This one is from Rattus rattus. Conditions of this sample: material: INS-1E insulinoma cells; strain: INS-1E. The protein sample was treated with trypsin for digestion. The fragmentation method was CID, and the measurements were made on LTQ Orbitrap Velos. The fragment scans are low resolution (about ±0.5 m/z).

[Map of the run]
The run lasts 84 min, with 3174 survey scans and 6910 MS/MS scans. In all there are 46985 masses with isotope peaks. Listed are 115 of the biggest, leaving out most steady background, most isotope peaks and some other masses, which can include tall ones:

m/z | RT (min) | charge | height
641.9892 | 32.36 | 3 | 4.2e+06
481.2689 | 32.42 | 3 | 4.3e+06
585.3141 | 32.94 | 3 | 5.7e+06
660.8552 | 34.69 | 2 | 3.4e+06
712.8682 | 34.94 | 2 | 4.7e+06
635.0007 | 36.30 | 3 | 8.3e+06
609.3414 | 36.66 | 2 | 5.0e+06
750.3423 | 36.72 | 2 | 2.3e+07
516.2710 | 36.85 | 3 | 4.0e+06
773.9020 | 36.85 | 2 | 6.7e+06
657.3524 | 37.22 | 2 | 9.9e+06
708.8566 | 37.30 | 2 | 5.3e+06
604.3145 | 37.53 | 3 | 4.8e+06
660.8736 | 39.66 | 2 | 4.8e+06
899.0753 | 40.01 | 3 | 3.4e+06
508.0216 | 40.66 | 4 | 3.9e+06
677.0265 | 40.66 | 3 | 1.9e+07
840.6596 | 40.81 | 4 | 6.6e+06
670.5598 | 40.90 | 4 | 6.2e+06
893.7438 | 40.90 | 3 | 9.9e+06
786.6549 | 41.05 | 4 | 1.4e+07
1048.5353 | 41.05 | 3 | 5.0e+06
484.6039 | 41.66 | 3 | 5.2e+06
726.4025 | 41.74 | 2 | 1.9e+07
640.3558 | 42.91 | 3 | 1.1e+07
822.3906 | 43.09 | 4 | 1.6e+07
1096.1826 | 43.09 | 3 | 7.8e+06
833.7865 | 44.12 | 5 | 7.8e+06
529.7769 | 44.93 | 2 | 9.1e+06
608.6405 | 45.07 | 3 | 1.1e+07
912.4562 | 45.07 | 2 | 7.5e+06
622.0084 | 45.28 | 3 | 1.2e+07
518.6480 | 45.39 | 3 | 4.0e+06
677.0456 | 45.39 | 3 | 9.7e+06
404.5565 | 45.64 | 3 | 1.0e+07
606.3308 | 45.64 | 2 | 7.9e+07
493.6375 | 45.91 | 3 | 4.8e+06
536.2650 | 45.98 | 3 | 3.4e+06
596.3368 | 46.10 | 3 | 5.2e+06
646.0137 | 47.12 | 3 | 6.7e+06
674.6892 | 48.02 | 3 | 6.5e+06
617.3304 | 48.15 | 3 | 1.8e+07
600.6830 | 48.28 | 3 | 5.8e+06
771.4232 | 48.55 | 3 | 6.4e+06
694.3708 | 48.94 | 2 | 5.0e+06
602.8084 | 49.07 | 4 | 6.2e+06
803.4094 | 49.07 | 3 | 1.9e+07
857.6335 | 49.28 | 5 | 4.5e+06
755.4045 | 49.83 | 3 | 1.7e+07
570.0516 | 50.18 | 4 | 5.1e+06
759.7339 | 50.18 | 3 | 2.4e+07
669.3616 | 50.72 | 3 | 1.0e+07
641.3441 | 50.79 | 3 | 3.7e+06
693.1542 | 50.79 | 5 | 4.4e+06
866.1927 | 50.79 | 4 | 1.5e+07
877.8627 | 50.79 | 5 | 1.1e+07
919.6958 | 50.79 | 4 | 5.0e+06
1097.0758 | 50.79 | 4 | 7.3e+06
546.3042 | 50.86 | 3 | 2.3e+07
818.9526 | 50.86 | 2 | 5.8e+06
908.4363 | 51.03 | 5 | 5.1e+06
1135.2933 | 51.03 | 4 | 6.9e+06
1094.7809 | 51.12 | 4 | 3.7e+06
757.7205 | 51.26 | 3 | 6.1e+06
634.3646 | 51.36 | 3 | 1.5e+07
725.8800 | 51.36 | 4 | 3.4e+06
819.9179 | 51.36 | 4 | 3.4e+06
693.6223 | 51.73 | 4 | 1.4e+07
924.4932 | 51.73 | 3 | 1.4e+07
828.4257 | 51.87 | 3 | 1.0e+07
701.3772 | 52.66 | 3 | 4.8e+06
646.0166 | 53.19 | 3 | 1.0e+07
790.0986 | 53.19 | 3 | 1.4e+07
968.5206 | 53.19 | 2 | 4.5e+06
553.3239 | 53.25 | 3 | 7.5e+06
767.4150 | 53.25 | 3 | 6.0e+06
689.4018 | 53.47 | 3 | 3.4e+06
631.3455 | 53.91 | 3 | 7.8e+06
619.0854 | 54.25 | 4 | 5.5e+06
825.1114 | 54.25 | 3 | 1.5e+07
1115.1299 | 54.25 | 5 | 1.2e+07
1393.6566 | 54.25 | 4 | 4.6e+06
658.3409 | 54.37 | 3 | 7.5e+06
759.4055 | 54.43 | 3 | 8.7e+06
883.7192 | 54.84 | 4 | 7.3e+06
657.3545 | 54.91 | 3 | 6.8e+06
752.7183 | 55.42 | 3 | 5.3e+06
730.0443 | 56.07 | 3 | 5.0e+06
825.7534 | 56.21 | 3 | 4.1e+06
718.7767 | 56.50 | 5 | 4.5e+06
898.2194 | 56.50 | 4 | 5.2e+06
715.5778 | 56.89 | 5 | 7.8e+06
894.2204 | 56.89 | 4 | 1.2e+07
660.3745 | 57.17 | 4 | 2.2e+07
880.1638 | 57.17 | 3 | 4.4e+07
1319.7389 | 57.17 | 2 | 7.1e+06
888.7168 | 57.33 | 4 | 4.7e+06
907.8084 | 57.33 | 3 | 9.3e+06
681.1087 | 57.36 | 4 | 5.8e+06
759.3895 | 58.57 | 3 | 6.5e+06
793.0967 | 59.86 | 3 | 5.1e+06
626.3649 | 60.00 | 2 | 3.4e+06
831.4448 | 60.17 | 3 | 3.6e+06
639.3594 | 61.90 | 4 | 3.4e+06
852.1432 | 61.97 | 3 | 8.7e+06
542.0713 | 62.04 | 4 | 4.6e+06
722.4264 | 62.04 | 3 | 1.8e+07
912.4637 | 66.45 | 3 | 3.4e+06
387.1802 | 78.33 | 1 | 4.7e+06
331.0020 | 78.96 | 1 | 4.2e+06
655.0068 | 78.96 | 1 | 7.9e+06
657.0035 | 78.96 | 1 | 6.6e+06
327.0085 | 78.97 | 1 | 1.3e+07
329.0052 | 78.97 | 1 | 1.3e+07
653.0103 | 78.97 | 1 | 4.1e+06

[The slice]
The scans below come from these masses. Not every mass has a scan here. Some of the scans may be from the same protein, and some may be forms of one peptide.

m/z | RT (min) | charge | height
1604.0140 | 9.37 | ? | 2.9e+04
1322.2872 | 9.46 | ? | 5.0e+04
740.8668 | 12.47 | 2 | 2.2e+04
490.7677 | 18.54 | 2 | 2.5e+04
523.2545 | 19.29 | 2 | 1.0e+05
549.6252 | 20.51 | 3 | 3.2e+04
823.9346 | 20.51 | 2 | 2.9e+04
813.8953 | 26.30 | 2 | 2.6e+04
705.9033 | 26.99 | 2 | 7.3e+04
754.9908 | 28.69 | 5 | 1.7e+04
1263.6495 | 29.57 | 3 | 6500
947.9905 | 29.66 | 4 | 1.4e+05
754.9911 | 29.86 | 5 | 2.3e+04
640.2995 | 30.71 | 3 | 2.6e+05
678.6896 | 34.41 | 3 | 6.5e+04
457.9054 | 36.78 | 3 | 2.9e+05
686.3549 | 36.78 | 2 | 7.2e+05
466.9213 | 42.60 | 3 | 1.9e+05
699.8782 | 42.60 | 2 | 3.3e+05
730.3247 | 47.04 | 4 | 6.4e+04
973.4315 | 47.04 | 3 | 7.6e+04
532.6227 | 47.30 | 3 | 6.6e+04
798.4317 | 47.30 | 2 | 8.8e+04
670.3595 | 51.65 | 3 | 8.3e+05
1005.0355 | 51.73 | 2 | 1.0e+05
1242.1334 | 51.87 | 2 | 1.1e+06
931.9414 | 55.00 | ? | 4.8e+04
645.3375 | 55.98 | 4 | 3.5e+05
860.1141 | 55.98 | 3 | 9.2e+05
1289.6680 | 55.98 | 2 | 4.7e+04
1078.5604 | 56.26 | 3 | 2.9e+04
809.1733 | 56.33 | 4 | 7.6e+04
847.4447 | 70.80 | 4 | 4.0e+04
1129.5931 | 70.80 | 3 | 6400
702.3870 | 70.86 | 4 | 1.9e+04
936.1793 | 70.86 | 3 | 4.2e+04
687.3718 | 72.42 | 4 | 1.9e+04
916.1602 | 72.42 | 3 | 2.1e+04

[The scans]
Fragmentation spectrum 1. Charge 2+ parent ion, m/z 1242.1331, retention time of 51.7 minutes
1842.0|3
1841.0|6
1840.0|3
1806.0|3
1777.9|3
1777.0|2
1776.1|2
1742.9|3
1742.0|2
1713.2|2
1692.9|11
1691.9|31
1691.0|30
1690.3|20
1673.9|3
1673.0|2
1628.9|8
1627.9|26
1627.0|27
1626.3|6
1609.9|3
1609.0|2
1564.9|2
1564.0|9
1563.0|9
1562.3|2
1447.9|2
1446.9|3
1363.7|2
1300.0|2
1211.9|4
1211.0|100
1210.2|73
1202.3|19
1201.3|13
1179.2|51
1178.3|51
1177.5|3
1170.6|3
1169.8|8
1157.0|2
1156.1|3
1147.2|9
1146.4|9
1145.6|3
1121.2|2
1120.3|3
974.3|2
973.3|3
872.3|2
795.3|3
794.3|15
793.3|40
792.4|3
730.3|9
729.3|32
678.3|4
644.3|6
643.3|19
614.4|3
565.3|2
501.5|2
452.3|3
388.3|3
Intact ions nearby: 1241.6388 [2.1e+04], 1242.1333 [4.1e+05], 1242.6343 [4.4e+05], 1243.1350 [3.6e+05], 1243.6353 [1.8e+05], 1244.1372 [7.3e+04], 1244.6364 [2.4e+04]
Proposed sequence: (itraq8)-M(ox)LLDPMGGIVM(diox)TNDGNAILR
Conf.: 0.25
Alternative assignments: (itraq8)-M(ox)LLDPM(diox)GGIVMTNDGNAILR - 0.15
From: T-complex protein 1 subunit gamma (Cct3, Q6P502, Rattus norvegicus), if the peptide is right
Peak identities, assuming the first:
m/z 452.3: b1
m/z 565.3: b2
m/z 643.3: y6
m/z 644.3: y6 M+1
m/z 678.3: b3
m/z 793.3: b4
m/z 794.3: b4 M+1
m/z 973.3: y9
m/z 974.3: y9 M+1
m/z 1673.9: y16-NH3
m/z 1691.0: y16
m/z 1691.9: y16 M+1
m/z 1841.0: b14
m/z 1842.0: b14 M+1

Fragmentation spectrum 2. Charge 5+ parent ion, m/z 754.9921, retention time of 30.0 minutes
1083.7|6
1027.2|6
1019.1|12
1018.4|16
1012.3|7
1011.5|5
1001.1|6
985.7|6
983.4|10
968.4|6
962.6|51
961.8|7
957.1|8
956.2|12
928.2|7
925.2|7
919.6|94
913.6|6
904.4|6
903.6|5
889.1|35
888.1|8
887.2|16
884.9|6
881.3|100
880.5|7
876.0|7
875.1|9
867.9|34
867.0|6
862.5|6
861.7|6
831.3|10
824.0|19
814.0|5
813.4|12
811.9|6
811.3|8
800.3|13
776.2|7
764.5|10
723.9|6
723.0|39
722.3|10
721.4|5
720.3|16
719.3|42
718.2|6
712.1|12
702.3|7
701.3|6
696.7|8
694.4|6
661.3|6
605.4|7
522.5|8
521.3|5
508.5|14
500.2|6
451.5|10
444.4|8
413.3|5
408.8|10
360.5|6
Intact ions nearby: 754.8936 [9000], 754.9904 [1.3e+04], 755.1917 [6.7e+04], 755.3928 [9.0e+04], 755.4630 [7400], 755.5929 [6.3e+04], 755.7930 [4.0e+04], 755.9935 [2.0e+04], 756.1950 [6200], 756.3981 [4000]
Proposed sequence: (itraq8)-DANNPAENGDAK(itraq8)TDQAQK(itraq8)AD(-h2o)GAGDAK(itraq8)
Conf.: 0.70
Alternative assignments: (itraq8)-DANNPAENGDAK(itraq8)TDQAQK(itraq8)ADGAGD(-h2o)AK(itraq8) - 0.10
From: Non-histone chromosomal protein HMG-17 (ENSRNOG00000068549, A0A8I6AC51, Rattus norvegicus)
Peak identities, assuming the first:
m/z 408.8: b5^2+
m/z 444.4: b6^2+
m/z 451.5: y1
m/z 522.5: y2
m/z 605.4: b3
m/z 694.4: y4
m/z 702.3: b4-NH3
m/z 712.1: y9^2+
m/z 719.3: b4
m/z 720.3: b4 M+1
m/z 800.3: y15^3+
m/z 824.0: y16^3+
m/z 881.3: y18^3+
m/z 887.2: b6
m/z 888.1: b6 M+1
m/z 919.6: y7
m/z 962.6: y20^3+
m/z 983.4: y14^2+
m/z 1011.5: b14^2+
m/z 1018.4: y22^3+

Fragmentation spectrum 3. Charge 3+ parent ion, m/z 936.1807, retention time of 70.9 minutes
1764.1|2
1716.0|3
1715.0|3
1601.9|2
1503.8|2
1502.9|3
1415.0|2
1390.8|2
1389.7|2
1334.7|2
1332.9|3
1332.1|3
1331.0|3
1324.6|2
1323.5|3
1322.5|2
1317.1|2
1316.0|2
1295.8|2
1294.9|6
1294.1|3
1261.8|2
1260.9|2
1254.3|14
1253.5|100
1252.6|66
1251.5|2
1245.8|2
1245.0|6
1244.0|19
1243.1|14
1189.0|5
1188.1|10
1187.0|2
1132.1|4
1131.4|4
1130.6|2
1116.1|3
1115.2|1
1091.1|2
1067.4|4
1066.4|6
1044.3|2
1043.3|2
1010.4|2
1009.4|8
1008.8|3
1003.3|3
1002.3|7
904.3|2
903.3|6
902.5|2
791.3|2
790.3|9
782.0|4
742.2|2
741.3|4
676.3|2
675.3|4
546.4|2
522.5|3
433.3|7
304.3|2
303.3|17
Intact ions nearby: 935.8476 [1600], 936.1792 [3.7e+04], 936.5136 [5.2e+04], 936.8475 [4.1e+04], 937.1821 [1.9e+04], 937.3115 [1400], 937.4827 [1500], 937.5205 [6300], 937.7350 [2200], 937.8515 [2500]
Proposed sequence: (itraq8)-QLEDLVIEAVYADVLRGSLDQR
Conf.: 0.99
From: COP9 signalosome subunit 7A (Cops7a, G3V8Z9, Rattus norvegicus)
Peak identities:
m/z 303.3: y2
m/z 433.3: b1
m/z 522.5: y9^2+
m/z 546.4: b2
m/z 782.0: y14^2+
m/z 790.3: b4
m/z 791.3: b4 M+1
m/z 1009.4: y18^2+
m/z 1131.4: y20^2+
m/z 1188.1: y21^2+
m/z 1244.0: b20-H2O^2+ or b20-NH3^2+
m/z 1252.6: b20^2+

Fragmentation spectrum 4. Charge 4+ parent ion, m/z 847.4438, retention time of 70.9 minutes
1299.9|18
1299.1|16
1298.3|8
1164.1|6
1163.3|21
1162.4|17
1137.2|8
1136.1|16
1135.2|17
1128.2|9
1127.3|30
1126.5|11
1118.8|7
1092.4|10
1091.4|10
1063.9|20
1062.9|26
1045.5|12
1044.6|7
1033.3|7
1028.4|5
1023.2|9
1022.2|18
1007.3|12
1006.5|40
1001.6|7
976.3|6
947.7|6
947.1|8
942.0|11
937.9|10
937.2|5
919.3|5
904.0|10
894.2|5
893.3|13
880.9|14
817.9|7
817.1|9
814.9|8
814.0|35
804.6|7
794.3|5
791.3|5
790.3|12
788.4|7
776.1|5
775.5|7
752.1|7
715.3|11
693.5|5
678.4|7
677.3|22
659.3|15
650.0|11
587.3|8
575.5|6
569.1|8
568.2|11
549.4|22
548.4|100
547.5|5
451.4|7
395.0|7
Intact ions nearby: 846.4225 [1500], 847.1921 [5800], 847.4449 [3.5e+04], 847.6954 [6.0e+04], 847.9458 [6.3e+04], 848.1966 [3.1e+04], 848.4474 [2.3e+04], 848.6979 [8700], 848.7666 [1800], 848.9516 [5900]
Proposed sequence: (itraq8)-C(cam)ESLVEIYSQLQQEIGAASGELEPK(itraq8)
Conf.: 0.99
From: Signal transducer and activator of transcription (Stat6, A0ABK0M257, Rattus norvegicus)
Peak identities:
m/z 548.4: y2
m/z 549.4: y2 M+1
m/z 568.2: b7^2+ or y8^2+
m/z 659.3: y3-H2O
m/z 677.3: y3
m/z 678.4: y3 M+1
m/z 790.3: y4
m/z 791.3: y4 M+1
m/z 794.3: b4
m/z 814.0: b11^2+
m/z 817.1: y13^2+
m/z 880.9: y14^2+
m/z 893.3: b5
m/z 894.2: b5 M+1
m/z 919.3: y5
m/z 937.9: y15^2+
m/z 942.0: b13^2+
m/z 976.3: y6
m/z 1001.6: y16^2+
m/z 1006.5: b14^2+
m/z 1045.5: y7-H2O or y17^2+
m/z 1062.9: b15^2+
m/z 1091.4: b16^2+
m/z 1126.5: y18^2+
m/z 1127.3: b17^2+
m/z 1162.4: b18^2+
m/z 1299.1: b21^2+

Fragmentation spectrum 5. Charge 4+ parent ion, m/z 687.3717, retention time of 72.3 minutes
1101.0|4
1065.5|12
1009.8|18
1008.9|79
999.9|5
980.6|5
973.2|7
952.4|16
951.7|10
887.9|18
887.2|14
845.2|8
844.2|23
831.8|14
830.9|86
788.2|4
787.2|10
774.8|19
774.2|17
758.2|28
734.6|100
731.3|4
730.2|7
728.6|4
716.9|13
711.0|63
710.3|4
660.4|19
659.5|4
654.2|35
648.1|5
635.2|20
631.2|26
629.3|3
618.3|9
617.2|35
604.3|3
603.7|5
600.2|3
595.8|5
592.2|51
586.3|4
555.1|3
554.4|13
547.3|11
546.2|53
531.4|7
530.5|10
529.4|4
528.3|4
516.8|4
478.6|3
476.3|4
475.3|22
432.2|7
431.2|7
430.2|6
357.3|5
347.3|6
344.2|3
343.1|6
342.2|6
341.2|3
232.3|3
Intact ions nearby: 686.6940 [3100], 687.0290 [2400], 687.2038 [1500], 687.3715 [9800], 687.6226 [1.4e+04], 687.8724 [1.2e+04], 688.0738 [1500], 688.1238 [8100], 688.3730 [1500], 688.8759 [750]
Proposed sequence: (itraq8)-RTDEPGVFILDLLEGGLAAQDGR
Conf.: 0.99
From: Ligand of Numb protein X 2 (Lnx2, A6K1B2, Rattus norvegicus)
Peak identities:
m/z 232.3: y2
m/z 347.3: y3
m/z 475.3: y4
m/z 476.3: y4 M+1
m/z 528.3: y5-H2O
m/z 530.5: b7^2+
m/z 546.2: y5
m/z 547.3: y5 M+1
m/z 617.2: y6
m/z 618.3: y6 M+1
m/z 660.4: b9^2+ or b3-NH3
m/z 716.9: b10^2+
m/z 730.2: y7
m/z 774.8: b11^2+
m/z 787.2: y8
m/z 788.2: y8 M+1
m/z 830.9: b12^2+
m/z 844.2: y9 or y16^2+
m/z 887.9: b13^2+
m/z 952.4: b14^2+
m/z 980.6: b15^2+
m/z 1008.9: b16^2+
m/z 1065.5: b17^2+
m/z 1101.0: b18^2+

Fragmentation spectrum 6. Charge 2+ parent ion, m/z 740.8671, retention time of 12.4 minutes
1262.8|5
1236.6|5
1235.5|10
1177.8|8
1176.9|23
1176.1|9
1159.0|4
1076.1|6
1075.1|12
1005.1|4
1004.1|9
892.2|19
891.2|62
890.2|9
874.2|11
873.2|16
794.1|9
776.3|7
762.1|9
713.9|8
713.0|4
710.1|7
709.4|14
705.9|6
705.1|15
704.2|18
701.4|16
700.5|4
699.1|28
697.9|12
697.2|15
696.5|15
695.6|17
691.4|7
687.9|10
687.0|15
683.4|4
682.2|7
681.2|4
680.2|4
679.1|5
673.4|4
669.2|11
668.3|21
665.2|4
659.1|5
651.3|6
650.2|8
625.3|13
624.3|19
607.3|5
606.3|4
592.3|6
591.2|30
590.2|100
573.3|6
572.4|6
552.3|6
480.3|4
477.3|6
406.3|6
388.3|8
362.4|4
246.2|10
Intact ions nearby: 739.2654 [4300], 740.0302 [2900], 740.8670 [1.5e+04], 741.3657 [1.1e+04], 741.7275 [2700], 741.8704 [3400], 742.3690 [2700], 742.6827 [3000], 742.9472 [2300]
Proposed sequence: (itraq8)-TANQGN(deam)GTGEAR
Conf.: 0.99
From: E3 ubiquitin-protein ligase HECTD3 (Hectd3, F1LVZ9, Rattus norvegicus)
Peak identities:
m/z 246.2: y2
m/z 406.3: b1
m/z 477.3: b2
m/z 590.2: y6
m/z 691.4: a4
m/z 701.4: b4-H2O
m/z 762.1: y8
m/z 776.3: b5
m/z 873.2: b6-H2O or y9-NH3
m/z 890.2: y9
m/z 891.2: b6
m/z 892.2: b6 M+1
m/z 1235.5: b10
m/z 1236.6: b10 M+1

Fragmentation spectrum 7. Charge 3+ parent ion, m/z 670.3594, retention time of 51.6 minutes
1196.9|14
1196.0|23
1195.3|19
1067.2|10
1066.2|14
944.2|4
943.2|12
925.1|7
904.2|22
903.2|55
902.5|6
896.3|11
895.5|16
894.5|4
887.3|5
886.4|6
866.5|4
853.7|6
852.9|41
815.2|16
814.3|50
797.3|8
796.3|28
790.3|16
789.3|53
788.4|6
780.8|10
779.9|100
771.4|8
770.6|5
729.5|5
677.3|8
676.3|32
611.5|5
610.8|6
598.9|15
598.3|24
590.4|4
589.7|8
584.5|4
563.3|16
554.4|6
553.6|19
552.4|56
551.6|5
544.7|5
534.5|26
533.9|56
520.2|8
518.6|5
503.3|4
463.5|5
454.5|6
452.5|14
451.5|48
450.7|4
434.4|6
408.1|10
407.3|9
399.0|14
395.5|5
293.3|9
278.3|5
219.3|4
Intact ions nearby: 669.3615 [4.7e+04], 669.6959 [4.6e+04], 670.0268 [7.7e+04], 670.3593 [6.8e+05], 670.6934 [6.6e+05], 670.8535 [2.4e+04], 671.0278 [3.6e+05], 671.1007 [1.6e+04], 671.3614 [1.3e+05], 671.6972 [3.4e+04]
Proposed sequence: (itraq8)-EEIINYEFDTK(itraq8)
Conf.: 0.99
From: Histocompatibility 13 (Predicted), isoform CRA_d (Hm13, A6KHP9, Rattus norvegicus)
Peak identities:
m/z 451.5: y1
m/z 452.5: y1 M+1
m/z 533.9: b6^2+
m/z 544.7: y6-H2O^2+
m/z 552.4: y2
m/z 563.3: b2
m/z 598.3: b7^2+
m/z 610.8: y7^2+
m/z 676.3: b3
m/z 677.3: b3 M+1
m/z 729.5: b9^2+
m/z 779.9: b10^2+
m/z 788.4: y10^2+
m/z 789.3: b4
m/z 790.3: b4 M+1
m/z 796.3: y4-H2O
m/z 814.3: y4
m/z 815.2: y4 M+1
m/z 886.4: b5-NH3
m/z 903.2: b5
m/z 904.2: b5 M+1
m/z 943.2: y5
m/z 944.2: y5 M+1
m/z 1066.2: b6
m/z 1067.2: b6 M+1

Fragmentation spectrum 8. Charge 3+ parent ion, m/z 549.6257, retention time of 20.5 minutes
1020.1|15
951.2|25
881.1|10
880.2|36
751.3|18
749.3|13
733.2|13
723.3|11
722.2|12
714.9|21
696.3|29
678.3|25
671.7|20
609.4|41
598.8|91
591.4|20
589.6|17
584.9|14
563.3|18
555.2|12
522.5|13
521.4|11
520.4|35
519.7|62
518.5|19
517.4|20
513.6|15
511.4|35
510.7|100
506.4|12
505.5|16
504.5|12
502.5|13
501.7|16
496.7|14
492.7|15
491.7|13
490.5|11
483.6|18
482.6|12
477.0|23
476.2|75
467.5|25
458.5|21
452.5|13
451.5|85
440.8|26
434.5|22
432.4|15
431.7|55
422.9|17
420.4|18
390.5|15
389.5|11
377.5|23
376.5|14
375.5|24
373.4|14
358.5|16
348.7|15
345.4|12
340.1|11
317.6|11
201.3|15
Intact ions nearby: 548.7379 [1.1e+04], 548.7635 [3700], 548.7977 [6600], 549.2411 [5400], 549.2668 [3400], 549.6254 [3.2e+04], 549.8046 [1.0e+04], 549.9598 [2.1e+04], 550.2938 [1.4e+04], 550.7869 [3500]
Proposed sequence: (itraq8)-EESTEASASK(itraq8)
Conf.: 0.99
From: Histocompatibility 13 (Predicted), isoform CRA_d (Hm13, A6KHP9, Rattus norvegicus)
Peak identities:
m/z 431.7: b5-H2O^2+
m/z 440.8: b5^2+
m/z 451.5: y1
m/z 452.5: y1 M+1
m/z 476.2: b6^2+
m/z 510.7: b7-H2O^2+
m/z 519.7: b7^2+
m/z 555.2: b8^2+
m/z 563.3: b2
m/z 591.4: y3-H2O
m/z 598.8: b9^2+
m/z 609.4: y3
m/z 678.3: y4-H2O
m/z 696.3: y4
m/z 733.2: b4-H2O
m/z 751.3: b4
m/z 880.2: b5
m/z 881.1: b5 M+1

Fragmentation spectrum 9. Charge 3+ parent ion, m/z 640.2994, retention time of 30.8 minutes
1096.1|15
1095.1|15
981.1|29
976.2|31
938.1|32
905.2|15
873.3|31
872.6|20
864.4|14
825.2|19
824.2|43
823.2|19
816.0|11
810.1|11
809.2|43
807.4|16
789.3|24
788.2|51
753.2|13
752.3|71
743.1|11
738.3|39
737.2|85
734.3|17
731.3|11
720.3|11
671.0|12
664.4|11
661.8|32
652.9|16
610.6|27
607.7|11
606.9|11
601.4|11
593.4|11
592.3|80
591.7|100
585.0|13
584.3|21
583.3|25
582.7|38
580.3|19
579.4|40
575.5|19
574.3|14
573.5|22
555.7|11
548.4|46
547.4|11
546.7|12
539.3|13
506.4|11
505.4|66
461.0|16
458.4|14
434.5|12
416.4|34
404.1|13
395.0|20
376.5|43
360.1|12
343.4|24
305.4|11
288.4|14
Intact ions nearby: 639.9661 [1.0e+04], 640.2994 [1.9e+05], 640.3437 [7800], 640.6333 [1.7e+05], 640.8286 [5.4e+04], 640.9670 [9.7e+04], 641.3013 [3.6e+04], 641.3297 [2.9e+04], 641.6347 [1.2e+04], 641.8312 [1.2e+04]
Proposed sequence: (itraq8)-AESC(cam)GN(deam)GNSTGYQIR
Conf.: 0.80
Alternative assignments: (itraq8)-AESC(cam)GNGN(deam)STGYQIR - 0.10
From: ATP-dependent DNA/RNA helicase DHX36 (Dhx36, D4A2Z8, Rattus norvegicus)
Peak identities, assuming the first:
m/z 416.4: y3
m/z 505.4: b2
m/z 506.4: b2 M+1
m/z 539.3: b8-H2O^2+
m/z 548.4: b8^2+
m/z 555.7: y10^2+
m/z 579.4: y4
m/z 580.3: y4 M+1
m/z 582.7: b9-H2O^2+
m/z 591.7: b9^2+
m/z 592.3: b3
m/z 593.4: b3 M+1
m/z 661.8: b11-H2O^2+
m/z 664.4: y12^2+
m/z 671.0: b11^2+
m/z 720.3: y6-NH3
m/z 734.3: b4-H2O
m/z 737.2: y6
m/z 738.3: y6 M+1
m/z 752.3: b4 or b12^2+
m/z 807.4: b13-H2O^2+ or y7-NH3
m/z 809.2: b5
m/z 810.1: b5 M+1
m/z 824.2: y7
m/z 825.2: y7 M+1
m/z 873.3: b14^2+

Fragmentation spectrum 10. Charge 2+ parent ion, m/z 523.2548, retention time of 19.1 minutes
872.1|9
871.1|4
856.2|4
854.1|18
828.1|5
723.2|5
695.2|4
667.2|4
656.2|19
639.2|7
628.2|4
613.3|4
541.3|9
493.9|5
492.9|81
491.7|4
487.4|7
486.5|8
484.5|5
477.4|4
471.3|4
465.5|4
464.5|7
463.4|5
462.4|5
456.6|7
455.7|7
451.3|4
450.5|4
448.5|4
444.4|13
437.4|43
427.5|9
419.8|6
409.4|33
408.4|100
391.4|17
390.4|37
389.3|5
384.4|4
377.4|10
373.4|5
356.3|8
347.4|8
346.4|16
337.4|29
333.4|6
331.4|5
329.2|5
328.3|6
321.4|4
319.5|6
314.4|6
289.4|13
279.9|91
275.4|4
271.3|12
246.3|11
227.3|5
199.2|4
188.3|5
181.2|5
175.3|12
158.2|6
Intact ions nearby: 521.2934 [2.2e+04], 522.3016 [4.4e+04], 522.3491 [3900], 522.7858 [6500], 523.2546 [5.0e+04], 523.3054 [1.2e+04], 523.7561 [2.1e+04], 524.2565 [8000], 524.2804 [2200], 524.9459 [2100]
Proposed sequence: unknown

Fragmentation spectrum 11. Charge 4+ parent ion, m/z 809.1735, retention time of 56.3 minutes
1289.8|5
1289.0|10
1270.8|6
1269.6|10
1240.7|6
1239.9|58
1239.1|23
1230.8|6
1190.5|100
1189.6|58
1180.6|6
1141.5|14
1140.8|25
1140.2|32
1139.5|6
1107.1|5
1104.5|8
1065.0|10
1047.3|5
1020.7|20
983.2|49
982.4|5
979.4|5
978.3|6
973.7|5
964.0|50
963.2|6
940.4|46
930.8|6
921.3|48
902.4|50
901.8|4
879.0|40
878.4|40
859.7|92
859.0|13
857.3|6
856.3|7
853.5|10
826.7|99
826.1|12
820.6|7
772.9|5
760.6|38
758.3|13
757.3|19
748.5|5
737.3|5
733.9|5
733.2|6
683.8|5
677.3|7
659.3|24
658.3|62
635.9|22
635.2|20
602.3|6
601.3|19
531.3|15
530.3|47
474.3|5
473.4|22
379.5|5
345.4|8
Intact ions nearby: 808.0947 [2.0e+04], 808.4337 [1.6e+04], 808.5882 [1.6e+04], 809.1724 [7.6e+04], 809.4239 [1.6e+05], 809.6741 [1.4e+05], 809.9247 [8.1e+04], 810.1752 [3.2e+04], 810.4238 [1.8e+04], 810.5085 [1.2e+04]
Proposed sequence: (itraq8)-VSDAISTQYPVVDHEFDAVVVGAGGAGLR
Conf.: 0.99
From: Succinate dehydrogenase [ubiquinone] flavoprotein subunit, mitochondrial (Sdha, Q920L2, Rattus norvegicus)
Peak identities:
m/z 345.4: y3
m/z 473.4: y5 or b2-H2O
m/z 530.3: y6
m/z 531.3: y6 M+1
m/z 601.3: y7
m/z 602.3: y7 M+1
m/z 658.3: y8
m/z 677.3: b4
m/z 757.3: y9
m/z 853.5: y25^3+
m/z 856.3: y10
m/z 983.2: y20^2+
m/z 1047.3: b16^2+
m/z 1065.0: y21^2+
m/z 1104.5: b17^2+
m/z 1140.2: b18^2+
m/z 1141.5: y13
m/z 1180.6: b19-H2O^2+
m/z 1189.6: b19^2+
m/z 1239.1: b20^2+
m/z 1269.6: b9
m/z 1289.0: b21^2+

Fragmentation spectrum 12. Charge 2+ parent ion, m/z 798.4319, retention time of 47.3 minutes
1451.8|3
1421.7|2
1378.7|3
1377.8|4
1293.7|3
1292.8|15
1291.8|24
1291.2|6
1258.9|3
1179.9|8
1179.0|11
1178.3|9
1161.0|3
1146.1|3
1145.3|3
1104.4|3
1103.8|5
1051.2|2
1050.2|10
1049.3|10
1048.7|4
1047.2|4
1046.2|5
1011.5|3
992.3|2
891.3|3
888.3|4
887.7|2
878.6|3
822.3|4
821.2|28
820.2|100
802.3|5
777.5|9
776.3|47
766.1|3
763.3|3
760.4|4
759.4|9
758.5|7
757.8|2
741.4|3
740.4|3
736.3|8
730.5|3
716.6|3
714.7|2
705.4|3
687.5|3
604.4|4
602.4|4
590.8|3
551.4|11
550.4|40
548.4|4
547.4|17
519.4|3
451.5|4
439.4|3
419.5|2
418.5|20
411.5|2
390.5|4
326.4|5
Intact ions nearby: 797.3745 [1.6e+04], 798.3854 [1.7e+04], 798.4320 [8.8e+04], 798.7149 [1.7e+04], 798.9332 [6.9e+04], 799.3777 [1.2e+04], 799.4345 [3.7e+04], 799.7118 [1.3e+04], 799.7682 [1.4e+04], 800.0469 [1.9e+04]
Proposed sequence: (itraq8)-LEGTDPEVLYR
Conf.: 0.99
From: E3 ubiquitin-protein ligase HECTD3 (Hectd3, F1LVZ9, Rattus norvegicus)
Peak identities:
m/z 418.5: b1
m/z 419.5: b1 M+1
m/z 519.4: a2
m/z 547.4: b2
m/z 548.4: b2 M+1
m/z 550.4: y4
m/z 551.4: y4 M+1
m/z 604.4: b3
m/z 687.5: b4-H2O
m/z 705.4: b4
m/z 758.5: y6-H2O
m/z 759.4: y6-NH3
m/z 760.4: y6-NH3 M+1
m/z 776.3: y6
m/z 777.5: y6 M+1
m/z 802.3: b5-H2O
m/z 820.2: b5
m/z 821.2: b5 M+1
m/z 1049.3: y9
m/z 1178.3: y10
m/z 1258.9: b9
m/z 1421.7: b10

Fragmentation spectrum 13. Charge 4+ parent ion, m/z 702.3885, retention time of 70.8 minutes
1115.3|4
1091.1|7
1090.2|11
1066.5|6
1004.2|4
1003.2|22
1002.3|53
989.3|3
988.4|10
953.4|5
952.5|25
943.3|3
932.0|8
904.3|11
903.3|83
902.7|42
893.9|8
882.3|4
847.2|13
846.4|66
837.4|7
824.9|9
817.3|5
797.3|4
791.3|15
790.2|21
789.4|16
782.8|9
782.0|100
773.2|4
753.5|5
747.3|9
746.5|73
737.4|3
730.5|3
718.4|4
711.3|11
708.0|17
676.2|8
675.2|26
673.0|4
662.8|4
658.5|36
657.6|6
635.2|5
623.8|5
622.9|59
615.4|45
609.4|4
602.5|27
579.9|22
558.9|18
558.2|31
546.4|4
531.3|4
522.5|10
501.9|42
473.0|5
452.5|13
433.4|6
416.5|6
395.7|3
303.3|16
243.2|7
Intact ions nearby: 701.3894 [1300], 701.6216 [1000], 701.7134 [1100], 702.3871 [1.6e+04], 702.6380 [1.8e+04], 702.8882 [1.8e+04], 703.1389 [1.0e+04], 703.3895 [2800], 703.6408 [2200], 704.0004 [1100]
Proposed sequence: (itraq8)-QLEDLVIEAVYADVLRGSLDQR
Conf.: 0.99
From: COP9 signalosome subunit 7A (Cops7a, G3V8Z9, Rattus norvegicus)
Peak identities:
m/z 558.2: b7^2+
m/z 579.9: y10^2+
m/z 602.5: y16^3+
m/z 615.4: y11^2+
m/z 622.9: b8^2+
m/z 675.2: y6 or b3
m/z 708.0: b10^2+
m/z 711.3: y19^3+
m/z 737.4: y13-H2O^2+
m/z 746.5: y13^2+
m/z 782.0: y14^2+
m/z 789.4: b11^2+
m/z 790.2: b4
m/z 824.9: b12^2+
m/z 846.4: y15^2+
m/z 882.3: b13^2+
m/z 893.9: y16-H2O^2+
m/z 902.7: y16^2+
m/z 903.3: b5
m/z 904.3: b5 M+1
m/z 932.0: b14^2+
m/z 943.3: y17-H2O^2+
m/z 952.5: y17^2+
m/z 988.4: b15^2+

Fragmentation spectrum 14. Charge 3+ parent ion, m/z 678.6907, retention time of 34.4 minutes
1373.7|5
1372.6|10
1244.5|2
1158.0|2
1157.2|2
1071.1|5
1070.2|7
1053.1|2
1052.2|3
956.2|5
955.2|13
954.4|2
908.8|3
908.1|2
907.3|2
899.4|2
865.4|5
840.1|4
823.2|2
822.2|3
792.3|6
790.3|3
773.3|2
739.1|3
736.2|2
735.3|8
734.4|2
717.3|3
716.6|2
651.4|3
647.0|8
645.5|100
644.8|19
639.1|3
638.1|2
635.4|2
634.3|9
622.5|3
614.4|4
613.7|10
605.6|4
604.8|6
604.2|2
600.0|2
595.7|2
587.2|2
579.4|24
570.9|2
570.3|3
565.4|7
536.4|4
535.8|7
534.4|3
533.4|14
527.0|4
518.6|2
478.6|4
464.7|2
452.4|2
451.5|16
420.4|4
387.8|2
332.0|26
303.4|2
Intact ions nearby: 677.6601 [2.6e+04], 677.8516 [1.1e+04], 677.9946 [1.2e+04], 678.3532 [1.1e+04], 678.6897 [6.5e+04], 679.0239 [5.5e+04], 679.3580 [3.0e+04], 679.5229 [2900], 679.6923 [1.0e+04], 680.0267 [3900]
Proposed sequence: (itraq8)-DITTGYDSSQPNK(itraq8)
Conf.: 0.99
From: RCG40012, isoform CRA_a (Pgm2l1, A6I6M0, Rattus norvegicus)
Peak identities:
m/z 332.0: y3^2+
m/z 451.5: y1
m/z 452.4: y1 M+1
m/z 533.4: b2
m/z 534.4: b2 M+1
m/z 535.8: b7^2+
m/z 565.4: y2
m/z 579.4: b8^2+
m/z 613.7: b9-H2O^2+ or y8-NH3^2+
m/z 634.3: b3
m/z 635.4: b3 M+1
m/z 645.5: y3-NH3
m/z 717.3: b4-H2O
m/z 955.2: b6
m/z 956.2: b6 M+1
m/z 1244.5: b9
m/z 1372.6: b10
m/z 1373.7: b10 M+1

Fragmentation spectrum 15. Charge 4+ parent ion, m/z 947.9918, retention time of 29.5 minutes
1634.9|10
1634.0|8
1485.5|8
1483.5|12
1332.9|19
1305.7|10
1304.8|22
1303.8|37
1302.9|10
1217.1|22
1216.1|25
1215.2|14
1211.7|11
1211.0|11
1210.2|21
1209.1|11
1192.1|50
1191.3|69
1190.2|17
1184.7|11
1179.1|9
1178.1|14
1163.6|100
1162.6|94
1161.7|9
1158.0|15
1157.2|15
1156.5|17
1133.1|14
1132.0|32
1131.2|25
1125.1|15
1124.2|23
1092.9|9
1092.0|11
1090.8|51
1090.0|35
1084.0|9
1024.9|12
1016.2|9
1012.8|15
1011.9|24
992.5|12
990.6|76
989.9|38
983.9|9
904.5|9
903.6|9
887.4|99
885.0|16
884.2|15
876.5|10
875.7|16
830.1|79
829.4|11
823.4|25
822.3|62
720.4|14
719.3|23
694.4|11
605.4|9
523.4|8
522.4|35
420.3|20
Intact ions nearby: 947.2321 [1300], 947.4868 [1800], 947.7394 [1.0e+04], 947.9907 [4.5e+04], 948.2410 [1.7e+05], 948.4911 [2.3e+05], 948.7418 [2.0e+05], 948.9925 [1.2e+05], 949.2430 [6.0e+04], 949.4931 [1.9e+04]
Proposed sequence: (itraq8)-DANNPAENGDAK(itraq8)TDQAQK(itraq8)ADGAGDAK(itraq8)
Conf.: 0.90
From: Non-histone chromosomal protein HMG-17 (ENSRNOG00000068549, A0A8I6AC51, Rattus norvegicus)
Peak identities:
m/z 420.3: b1
m/z 522.4: y2
m/z 523.4: y2 M+1
m/z 605.4: b3
m/z 694.4: y4
m/z 719.3: b4
m/z 720.4: b4 M+1
m/z 822.3: y6
m/z 823.4: y6 M+1
m/z 830.1: y16^3+
m/z 887.4: b6
m/z 903.6: b12^2+
m/z 989.9: b20^3+
m/z 992.5: y14^2+
m/z 1011.9: b14^2+
m/z 1090.0: b24^3+
m/z 1124.2: y25^3+
m/z 1209.1: y15^2+

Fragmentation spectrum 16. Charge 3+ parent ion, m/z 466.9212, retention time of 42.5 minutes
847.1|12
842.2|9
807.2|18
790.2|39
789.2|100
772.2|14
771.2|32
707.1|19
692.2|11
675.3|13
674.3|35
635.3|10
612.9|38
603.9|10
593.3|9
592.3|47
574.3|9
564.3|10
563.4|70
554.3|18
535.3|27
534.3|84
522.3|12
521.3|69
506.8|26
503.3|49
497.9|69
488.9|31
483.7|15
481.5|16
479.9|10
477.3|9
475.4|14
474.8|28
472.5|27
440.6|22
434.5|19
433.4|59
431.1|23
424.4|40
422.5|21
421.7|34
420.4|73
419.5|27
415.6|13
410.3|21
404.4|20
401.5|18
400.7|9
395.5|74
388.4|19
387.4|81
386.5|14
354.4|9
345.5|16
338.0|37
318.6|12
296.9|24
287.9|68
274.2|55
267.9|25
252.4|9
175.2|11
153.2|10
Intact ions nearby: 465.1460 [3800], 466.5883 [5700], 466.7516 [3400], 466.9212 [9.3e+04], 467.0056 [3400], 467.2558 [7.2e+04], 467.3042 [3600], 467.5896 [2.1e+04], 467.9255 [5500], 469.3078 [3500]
Proposed sequence: (itraq8)-DTADGTFLVR
Conf.: 0.99
From: Phosphatidylinositol 3-kinase regulatory subunit alpha (Pik3r1, Q63787, Rattus norvegicus)
Peak identities:
m/z 175.2: y1
m/z 274.2: y2
m/z 387.4: y3
m/z 388.4: y3 M+1
m/z 404.4: y7^2+
m/z 420.4: b1
m/z 424.4: b6-H2O^2+
m/z 433.4: b6^2+
m/z 497.9: b7-H2O^2+
m/z 503.3: b2-H2O
m/z 506.8: b7^2+
m/z 521.3: b2
m/z 522.3: b2 M+1
m/z 534.3: y4
m/z 535.3: y4 M+1
m/z 554.3: b8-H2O^2+
m/z 563.4: b8^2+
m/z 574.3: b3-H2O
m/z 592.3: b3
m/z 593.3: b3 M+1
m/z 603.9: b9-H2O^2+
m/z 612.9: b9^2+

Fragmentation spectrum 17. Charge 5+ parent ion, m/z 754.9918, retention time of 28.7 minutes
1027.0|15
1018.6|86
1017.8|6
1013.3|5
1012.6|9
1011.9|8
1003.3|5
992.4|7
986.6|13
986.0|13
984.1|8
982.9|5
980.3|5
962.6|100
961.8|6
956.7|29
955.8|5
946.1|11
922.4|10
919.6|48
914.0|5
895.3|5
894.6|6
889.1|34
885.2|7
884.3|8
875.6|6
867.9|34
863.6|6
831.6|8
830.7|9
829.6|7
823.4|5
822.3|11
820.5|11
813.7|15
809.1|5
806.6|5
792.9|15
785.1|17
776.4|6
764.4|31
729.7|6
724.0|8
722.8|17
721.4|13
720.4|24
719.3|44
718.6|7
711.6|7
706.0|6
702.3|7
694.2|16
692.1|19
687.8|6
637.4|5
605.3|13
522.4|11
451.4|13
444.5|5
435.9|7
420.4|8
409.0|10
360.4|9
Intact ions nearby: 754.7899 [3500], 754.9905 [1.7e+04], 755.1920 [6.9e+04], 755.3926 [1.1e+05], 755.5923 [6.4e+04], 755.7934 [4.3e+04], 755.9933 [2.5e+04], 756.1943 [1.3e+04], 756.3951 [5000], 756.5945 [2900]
Proposed sequence: none found

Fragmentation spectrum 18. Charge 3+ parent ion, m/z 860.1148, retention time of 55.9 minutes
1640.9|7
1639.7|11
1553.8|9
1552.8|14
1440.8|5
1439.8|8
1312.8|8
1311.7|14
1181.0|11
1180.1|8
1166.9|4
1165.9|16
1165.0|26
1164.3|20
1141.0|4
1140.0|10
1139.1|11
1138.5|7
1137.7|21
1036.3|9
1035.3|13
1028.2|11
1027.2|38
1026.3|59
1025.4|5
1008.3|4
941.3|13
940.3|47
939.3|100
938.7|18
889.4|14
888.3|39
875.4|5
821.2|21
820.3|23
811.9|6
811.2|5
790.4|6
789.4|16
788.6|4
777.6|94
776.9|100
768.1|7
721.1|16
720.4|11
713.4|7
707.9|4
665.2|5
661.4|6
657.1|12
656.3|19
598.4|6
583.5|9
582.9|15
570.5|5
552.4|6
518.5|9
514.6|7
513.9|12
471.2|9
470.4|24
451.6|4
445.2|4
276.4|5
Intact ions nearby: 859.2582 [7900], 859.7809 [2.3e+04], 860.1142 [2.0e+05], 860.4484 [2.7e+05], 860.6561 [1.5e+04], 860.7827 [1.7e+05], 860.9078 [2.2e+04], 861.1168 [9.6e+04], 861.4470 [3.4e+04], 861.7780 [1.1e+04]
Proposed sequence: (itraq8)-ENLQVFEFQLSPEDM(ox)K(itraq8)
Conf.: 0.99
From: Aldo-keto reductase family 1, member C13 (Akr1c12, A0A8I6AWI6, Rattus norvegicus)
Peak identities:
m/z 470.4: y5^2+
m/z 513.9: y6^2+
m/z 570.5: y7^2+
m/z 582.9: b7^2+
m/z 598.4: y2
m/z 656.3: b8^2+
m/z 661.4: b3
m/z 707.9: y9^2+
m/z 713.4: y3
m/z 720.4: b9^2+
m/z 776.9: b10^2+
m/z 789.4: b4
m/z 790.4: b4 M+1
m/z 820.3: b11^2+
m/z 888.3: b5
m/z 889.4: b5 M+1
m/z 939.3: y5
m/z 940.3: y5 M+1
m/z 1008.3: y6-H2O
m/z 1026.3: y6
m/z 1027.2: y6 M+1
m/z 1035.3: b6
m/z 1036.3: b6 M+1
m/z 1164.3: b7
m/z 1311.7: b8
m/z 1312.8: b8 M+1
m/z 1439.8: b9
m/z 1440.8: b9 M+1
m/z 1552.8: b10
m/z 1553.8: b10 M+1
m/z 1639.7: b11
m/z 1640.9: b11 M+1

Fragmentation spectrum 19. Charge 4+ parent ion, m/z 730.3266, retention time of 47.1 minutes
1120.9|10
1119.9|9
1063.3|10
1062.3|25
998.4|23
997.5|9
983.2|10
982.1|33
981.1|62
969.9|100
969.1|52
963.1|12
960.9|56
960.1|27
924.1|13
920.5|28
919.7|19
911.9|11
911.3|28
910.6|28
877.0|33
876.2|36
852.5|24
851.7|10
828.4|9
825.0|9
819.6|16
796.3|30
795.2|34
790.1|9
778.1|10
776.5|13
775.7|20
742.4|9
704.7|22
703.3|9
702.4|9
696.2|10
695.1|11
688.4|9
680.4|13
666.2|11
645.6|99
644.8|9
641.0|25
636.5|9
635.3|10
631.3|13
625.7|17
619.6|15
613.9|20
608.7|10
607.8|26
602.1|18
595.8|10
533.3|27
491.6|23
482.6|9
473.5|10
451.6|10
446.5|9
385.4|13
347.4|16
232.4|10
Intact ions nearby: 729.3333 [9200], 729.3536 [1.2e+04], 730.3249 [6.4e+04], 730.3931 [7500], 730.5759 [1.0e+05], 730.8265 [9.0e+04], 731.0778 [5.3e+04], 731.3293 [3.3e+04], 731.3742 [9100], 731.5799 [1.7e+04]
Proposed sequence: (itraq8)-SYQAEHGPDFPW(diox)SVGEDM(ox)SVDGR
Conf.: 0.85
From: Phosphatidylserine lipase ABHD16A (Abhd16a, Q6MG55, Rattus norvegicus)
Peak identities:
m/z 533.3: y5
m/z 645.6: b9^2+
m/z 666.2: b3-NH3
m/z 680.4: y6
m/z 795.2: y7
m/z 876.2: b12^2+
m/z 924.1: y8
m/z 969.9: b14^2+
m/z 981.1: y9
m/z 982.1: y9 M+1
m/z 1062.3: b16^2+ or y10-H2O
m/z 1119.9: b17^2+

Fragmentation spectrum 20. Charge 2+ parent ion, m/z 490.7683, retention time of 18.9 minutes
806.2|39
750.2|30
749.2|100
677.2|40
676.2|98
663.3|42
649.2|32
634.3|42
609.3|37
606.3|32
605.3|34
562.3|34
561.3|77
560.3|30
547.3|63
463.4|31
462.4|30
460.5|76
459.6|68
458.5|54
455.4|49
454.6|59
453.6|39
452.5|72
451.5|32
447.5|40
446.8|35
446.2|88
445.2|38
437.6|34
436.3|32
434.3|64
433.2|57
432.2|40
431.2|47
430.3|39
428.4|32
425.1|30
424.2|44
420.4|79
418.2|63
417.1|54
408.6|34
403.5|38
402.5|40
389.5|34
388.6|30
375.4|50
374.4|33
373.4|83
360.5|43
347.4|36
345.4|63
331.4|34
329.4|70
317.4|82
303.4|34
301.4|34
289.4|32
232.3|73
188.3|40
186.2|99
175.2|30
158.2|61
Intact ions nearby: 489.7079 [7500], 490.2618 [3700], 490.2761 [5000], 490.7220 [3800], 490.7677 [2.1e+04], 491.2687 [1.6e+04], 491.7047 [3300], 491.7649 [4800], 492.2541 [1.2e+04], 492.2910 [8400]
Proposed sequence: none found

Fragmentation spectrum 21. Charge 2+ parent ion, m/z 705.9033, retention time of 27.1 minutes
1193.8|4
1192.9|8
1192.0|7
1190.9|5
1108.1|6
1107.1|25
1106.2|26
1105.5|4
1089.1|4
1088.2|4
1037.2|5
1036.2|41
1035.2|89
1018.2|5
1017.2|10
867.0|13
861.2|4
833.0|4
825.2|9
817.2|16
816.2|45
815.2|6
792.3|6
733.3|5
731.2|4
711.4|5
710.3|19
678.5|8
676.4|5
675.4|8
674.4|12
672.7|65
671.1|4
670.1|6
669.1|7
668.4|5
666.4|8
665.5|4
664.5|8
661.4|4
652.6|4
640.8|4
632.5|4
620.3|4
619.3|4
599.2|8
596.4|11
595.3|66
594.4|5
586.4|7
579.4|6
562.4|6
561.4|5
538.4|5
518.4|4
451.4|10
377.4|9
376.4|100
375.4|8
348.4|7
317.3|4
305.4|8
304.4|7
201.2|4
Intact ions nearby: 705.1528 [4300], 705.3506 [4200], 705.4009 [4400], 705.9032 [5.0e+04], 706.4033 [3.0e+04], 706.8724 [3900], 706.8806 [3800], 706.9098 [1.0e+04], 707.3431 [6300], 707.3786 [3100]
Proposed sequence: none found

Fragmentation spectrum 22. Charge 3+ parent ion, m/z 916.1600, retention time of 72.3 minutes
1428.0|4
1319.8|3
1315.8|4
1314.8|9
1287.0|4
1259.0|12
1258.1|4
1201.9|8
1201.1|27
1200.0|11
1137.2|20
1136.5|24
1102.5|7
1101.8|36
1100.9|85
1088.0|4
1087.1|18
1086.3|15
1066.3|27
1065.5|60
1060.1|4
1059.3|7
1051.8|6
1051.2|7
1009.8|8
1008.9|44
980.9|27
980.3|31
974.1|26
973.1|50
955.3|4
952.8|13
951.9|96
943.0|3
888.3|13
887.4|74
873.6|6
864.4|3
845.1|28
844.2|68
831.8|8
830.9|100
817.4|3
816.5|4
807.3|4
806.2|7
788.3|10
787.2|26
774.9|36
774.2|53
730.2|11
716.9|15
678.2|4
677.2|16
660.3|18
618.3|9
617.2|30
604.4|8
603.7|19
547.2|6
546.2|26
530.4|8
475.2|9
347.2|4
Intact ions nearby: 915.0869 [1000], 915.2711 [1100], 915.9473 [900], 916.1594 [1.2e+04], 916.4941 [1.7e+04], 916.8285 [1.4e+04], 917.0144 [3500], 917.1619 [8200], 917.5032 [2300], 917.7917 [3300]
The same neutral mass as scan 5, at another charge and at about the same time. The peaks in common include scan 5's b17^2+, b18^2+, y3, y4, y5, y6, y7 and y8.
Proposed sequence: (itraq8)-RTDEPGVFILDLLEGGLAAQDGR
Conf.: 0.99
From: Ligand of Numb protein X 2 (Lnx2, A6K1B2, Rattus norvegicus)
Peak identities:
m/z 347.2: y3
m/z 475.2: y4
m/z 530.4: b7^2+
m/z 546.2: y5
m/z 547.2: y5 M+1
m/z 603.7: b8^2+
m/z 617.2: y6
m/z 618.3: y6 M+1
m/z 660.3: b9^2+ or b3-NH3
m/z 677.2: b3
m/z 678.2: b3 M+1
m/z 716.9: b10^2+
m/z 730.2: y7
m/z 774.2: b11^2+
m/z 787.2: y8
m/z 788.3: y8 M+1
m/z 806.2: b4
m/z 807.3: b4 M+1
m/z 830.9: b12^2+
m/z 844.2: y9
m/z 845.1: y9 M+1
m/z 887.4: b13^2+
m/z 943.0: b14-H2O^2+
m/z 951.9: b14^2+
m/z 955.3: y10-H2O
m/z 973.1: y10
m/z 974.1: y10 M+1
m/z 980.3: b15^2+
m/z 1008.9: b16^2+
m/z 1059.3: b7
m/z 1060.1: b7 M+1
m/z 1065.5: b17^2+
m/z 1086.3: y11
m/z 1100.9: b18^2+
m/z 1136.5: b19^2+
m/z 1201.1: b20^2+
m/z 1258.1: b21^2+
m/z 1319.8: b9

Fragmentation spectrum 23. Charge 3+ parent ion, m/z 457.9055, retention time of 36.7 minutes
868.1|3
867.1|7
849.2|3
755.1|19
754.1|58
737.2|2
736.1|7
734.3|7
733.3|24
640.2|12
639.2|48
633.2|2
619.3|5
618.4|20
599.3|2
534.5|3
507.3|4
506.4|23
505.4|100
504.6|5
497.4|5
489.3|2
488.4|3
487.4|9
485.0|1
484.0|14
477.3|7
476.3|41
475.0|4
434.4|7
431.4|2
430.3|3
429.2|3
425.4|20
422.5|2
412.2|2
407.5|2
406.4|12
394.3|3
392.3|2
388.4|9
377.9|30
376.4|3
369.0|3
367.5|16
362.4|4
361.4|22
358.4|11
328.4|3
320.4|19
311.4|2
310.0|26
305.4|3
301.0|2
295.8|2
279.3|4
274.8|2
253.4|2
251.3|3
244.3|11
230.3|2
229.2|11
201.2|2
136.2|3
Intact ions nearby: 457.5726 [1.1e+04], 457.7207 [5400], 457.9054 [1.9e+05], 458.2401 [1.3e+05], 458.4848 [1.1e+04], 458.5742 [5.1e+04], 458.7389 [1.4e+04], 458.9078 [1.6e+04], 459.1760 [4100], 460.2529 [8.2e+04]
Proposed sequence: (itraq8)-TVIDYN(deam)GER
Conf.: 0.98
From: Protein disulfide-isomerase (P4hb, P04785, Rattus norvegicus)
Peak identities:
m/z 136.2: immonium Y
m/z 310.0: b3^2+
m/z 320.4: y5^2+
m/z 358.4: b4-H2O^2+
m/z 361.4: y3
m/z 362.4: y3 M+1
m/z 367.5: b4^2+
m/z 377.9: y6^2+
m/z 406.4: b1
m/z 407.5: b1 M+1
m/z 425.4: y7-H2O^2+
m/z 434.4: y7^2+
m/z 476.3: y4
m/z 484.0: y8^2+
m/z 487.4: b2-H2O
m/z 488.4: b2-H2O M+1
m/z 505.4: b2
m/z 599.3: b8^2+
m/z 618.4: b3
m/z 619.3: b3 M+1
m/z 639.2: y5
m/z 640.2: y5 M+1
m/z 733.3: b4
m/z 734.3: b4 M+1
m/z 754.1: y6
m/z 755.1: y6 M+1

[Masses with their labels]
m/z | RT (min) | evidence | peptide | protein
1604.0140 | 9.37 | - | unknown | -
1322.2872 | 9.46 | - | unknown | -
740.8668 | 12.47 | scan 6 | (itraq8)-TANQGN(deam)GTGEAR | Hectd3
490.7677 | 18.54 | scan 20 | unknown | -
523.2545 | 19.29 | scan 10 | unknown | -
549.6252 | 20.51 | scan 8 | (itraq8)-EESTEASASK(itraq8) | Hm13
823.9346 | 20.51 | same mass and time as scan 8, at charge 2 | (itraq8)-EESTEASASK(itraq8) | Hm13
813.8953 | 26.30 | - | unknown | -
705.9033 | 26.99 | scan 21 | unknown | -
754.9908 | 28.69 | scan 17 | unknown | -
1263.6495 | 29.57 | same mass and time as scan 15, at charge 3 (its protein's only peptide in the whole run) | (itraq8)-DANNPAENGDAK(itraq8)TDQAQK(itraq8)ADGAGDAK(itraq8) | Non-histone chromosomal protein HMG-17 (A0A8I6AC51) (rests on one peptide)
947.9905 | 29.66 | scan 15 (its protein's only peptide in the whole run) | (itraq8)-DANNPAENGDAK(itraq8)TDQAQK(itraq8)ADGAGDAK(itraq8) | Non-histone chromosomal protein HMG-17 (A0A8I6AC51) (rests on one peptide)
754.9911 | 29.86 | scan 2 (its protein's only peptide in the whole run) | (itraq8)-DANNPAENGDAK(itraq8)TDQAQK(itraq8)AD(-h2o)GAGDAK(itraq8) (site uncertain) | Non-histone chromosomal protein HMG-17 (A0A8I6AC51) (rests on one peptide)
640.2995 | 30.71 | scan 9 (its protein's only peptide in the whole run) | (itraq8)-AESC(cam)GN(deam)GNSTGYQIR (site uncertain) | Dhx36 (rests on one peptide)
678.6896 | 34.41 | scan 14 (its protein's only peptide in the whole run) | (itraq8)-DITTGYDSSQPNK(itraq8) | Pgm2l1 (rests on one peptide)
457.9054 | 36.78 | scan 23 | (itraq8)-TVIDYN(deam)GER | P4hb
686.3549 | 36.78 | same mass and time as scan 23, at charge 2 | (itraq8)-TVIDYN(deam)GER | P4hb
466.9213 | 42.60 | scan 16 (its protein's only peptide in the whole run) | (itraq8)-DTADGTFLVR | Pik3r1 (rests on one peptide)
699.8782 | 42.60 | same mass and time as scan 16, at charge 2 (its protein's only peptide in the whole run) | (itraq8)-DTADGTFLVR | Pik3r1 (rests on one peptide)
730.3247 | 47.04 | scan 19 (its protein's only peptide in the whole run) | (itraq8)-SYQAEHGPDFPW(diox)SVGEDM(ox)SVDGR | Abhd16a (rests on one peptide)
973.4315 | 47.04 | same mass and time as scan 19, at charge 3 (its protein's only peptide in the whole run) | (itraq8)-SYQAEHGPDFPW(diox)SVGEDM(ox)SVDGR | Abhd16a (rests on one peptide)
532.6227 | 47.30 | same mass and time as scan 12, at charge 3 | (itraq8)-LEGTDPEVLYR | Hectd3
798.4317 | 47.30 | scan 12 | (itraq8)-LEGTDPEVLYR | Hectd3
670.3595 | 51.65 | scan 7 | (itraq8)-EEIINYEFDTK(itraq8) | Hm13
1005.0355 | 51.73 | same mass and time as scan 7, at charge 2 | (itraq8)-EEIINYEFDTK(itraq8) | Hm13
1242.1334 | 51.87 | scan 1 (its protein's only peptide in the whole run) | (itraq8)-M(ox)LLDPMGGIVM(diox)TNDGNAILR (only a guess) | Cct3, if the peptide is right (rests on one peptide)
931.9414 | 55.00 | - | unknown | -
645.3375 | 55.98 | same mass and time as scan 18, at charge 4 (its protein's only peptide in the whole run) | (itraq8)-ENLQVFEFQLSPEDM(ox)K(itraq8) | Akr1c12 (rests on one peptide)
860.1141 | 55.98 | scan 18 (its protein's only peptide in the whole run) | (itraq8)-ENLQVFEFQLSPEDM(ox)K(itraq8) | Akr1c12 (rests on one peptide)
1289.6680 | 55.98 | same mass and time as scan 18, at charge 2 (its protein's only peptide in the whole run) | (itraq8)-ENLQVFEFQLSPEDM(ox)K(itraq8) | Akr1c12 (rests on one peptide)
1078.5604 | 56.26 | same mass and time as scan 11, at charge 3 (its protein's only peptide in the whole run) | (itraq8)-VSDAISTQYPVVDHEFDAVVVGAGGAGLR | Sdha (rests on one peptide)
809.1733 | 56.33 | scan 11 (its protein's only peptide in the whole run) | (itraq8)-VSDAISTQYPVVDHEFDAVVVGAGGAGLR | Sdha (rests on one peptide)
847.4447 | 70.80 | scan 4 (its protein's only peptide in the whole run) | (itraq8)-C(cam)ESLVEIYSQLQQEIGAASGELEPK(itraq8) | Stat6 (rests on one peptide)
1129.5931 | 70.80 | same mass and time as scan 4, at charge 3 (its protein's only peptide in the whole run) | (itraq8)-C(cam)ESLVEIYSQLQQEIGAASGELEPK(itraq8) | Stat6 (rests on one peptide)
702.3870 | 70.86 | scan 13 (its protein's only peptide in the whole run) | (itraq8)-QLEDLVIEAVYADVLRGSLDQR | Cops7a (rests on one peptide)
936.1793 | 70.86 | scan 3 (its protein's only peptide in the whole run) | (itraq8)-QLEDLVIEAVYADVLRGSLDQR | Cops7a (rests on one peptide)
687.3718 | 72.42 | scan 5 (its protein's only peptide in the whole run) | (itraq8)-RTDEPGVFILDLLEGGLAAQDGR | Lnx2 (rests on one peptide)
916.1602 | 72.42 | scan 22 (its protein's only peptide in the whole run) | (itraq8)-RTDEPGVFILDLLEGGLAAQDGR | Lnx2 (rests on one peptide)

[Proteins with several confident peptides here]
- Scans 6 and 12: 2 peptides of E3 ubiquitin-protein ligase HECTD3 (Hectd3, F1LVZ9, Rattus norvegicus). These scans cover residues 396-406 and 572-583 of its 861 residues.
- Scans 7 and 8: 2 peptides of Histocompatibility 13 (Predicted), isoform CRA_d (Hm13, A6KHP9, Rattus norvegicus). These scans cover residues 151-161 and 362-371 of its 378 residues.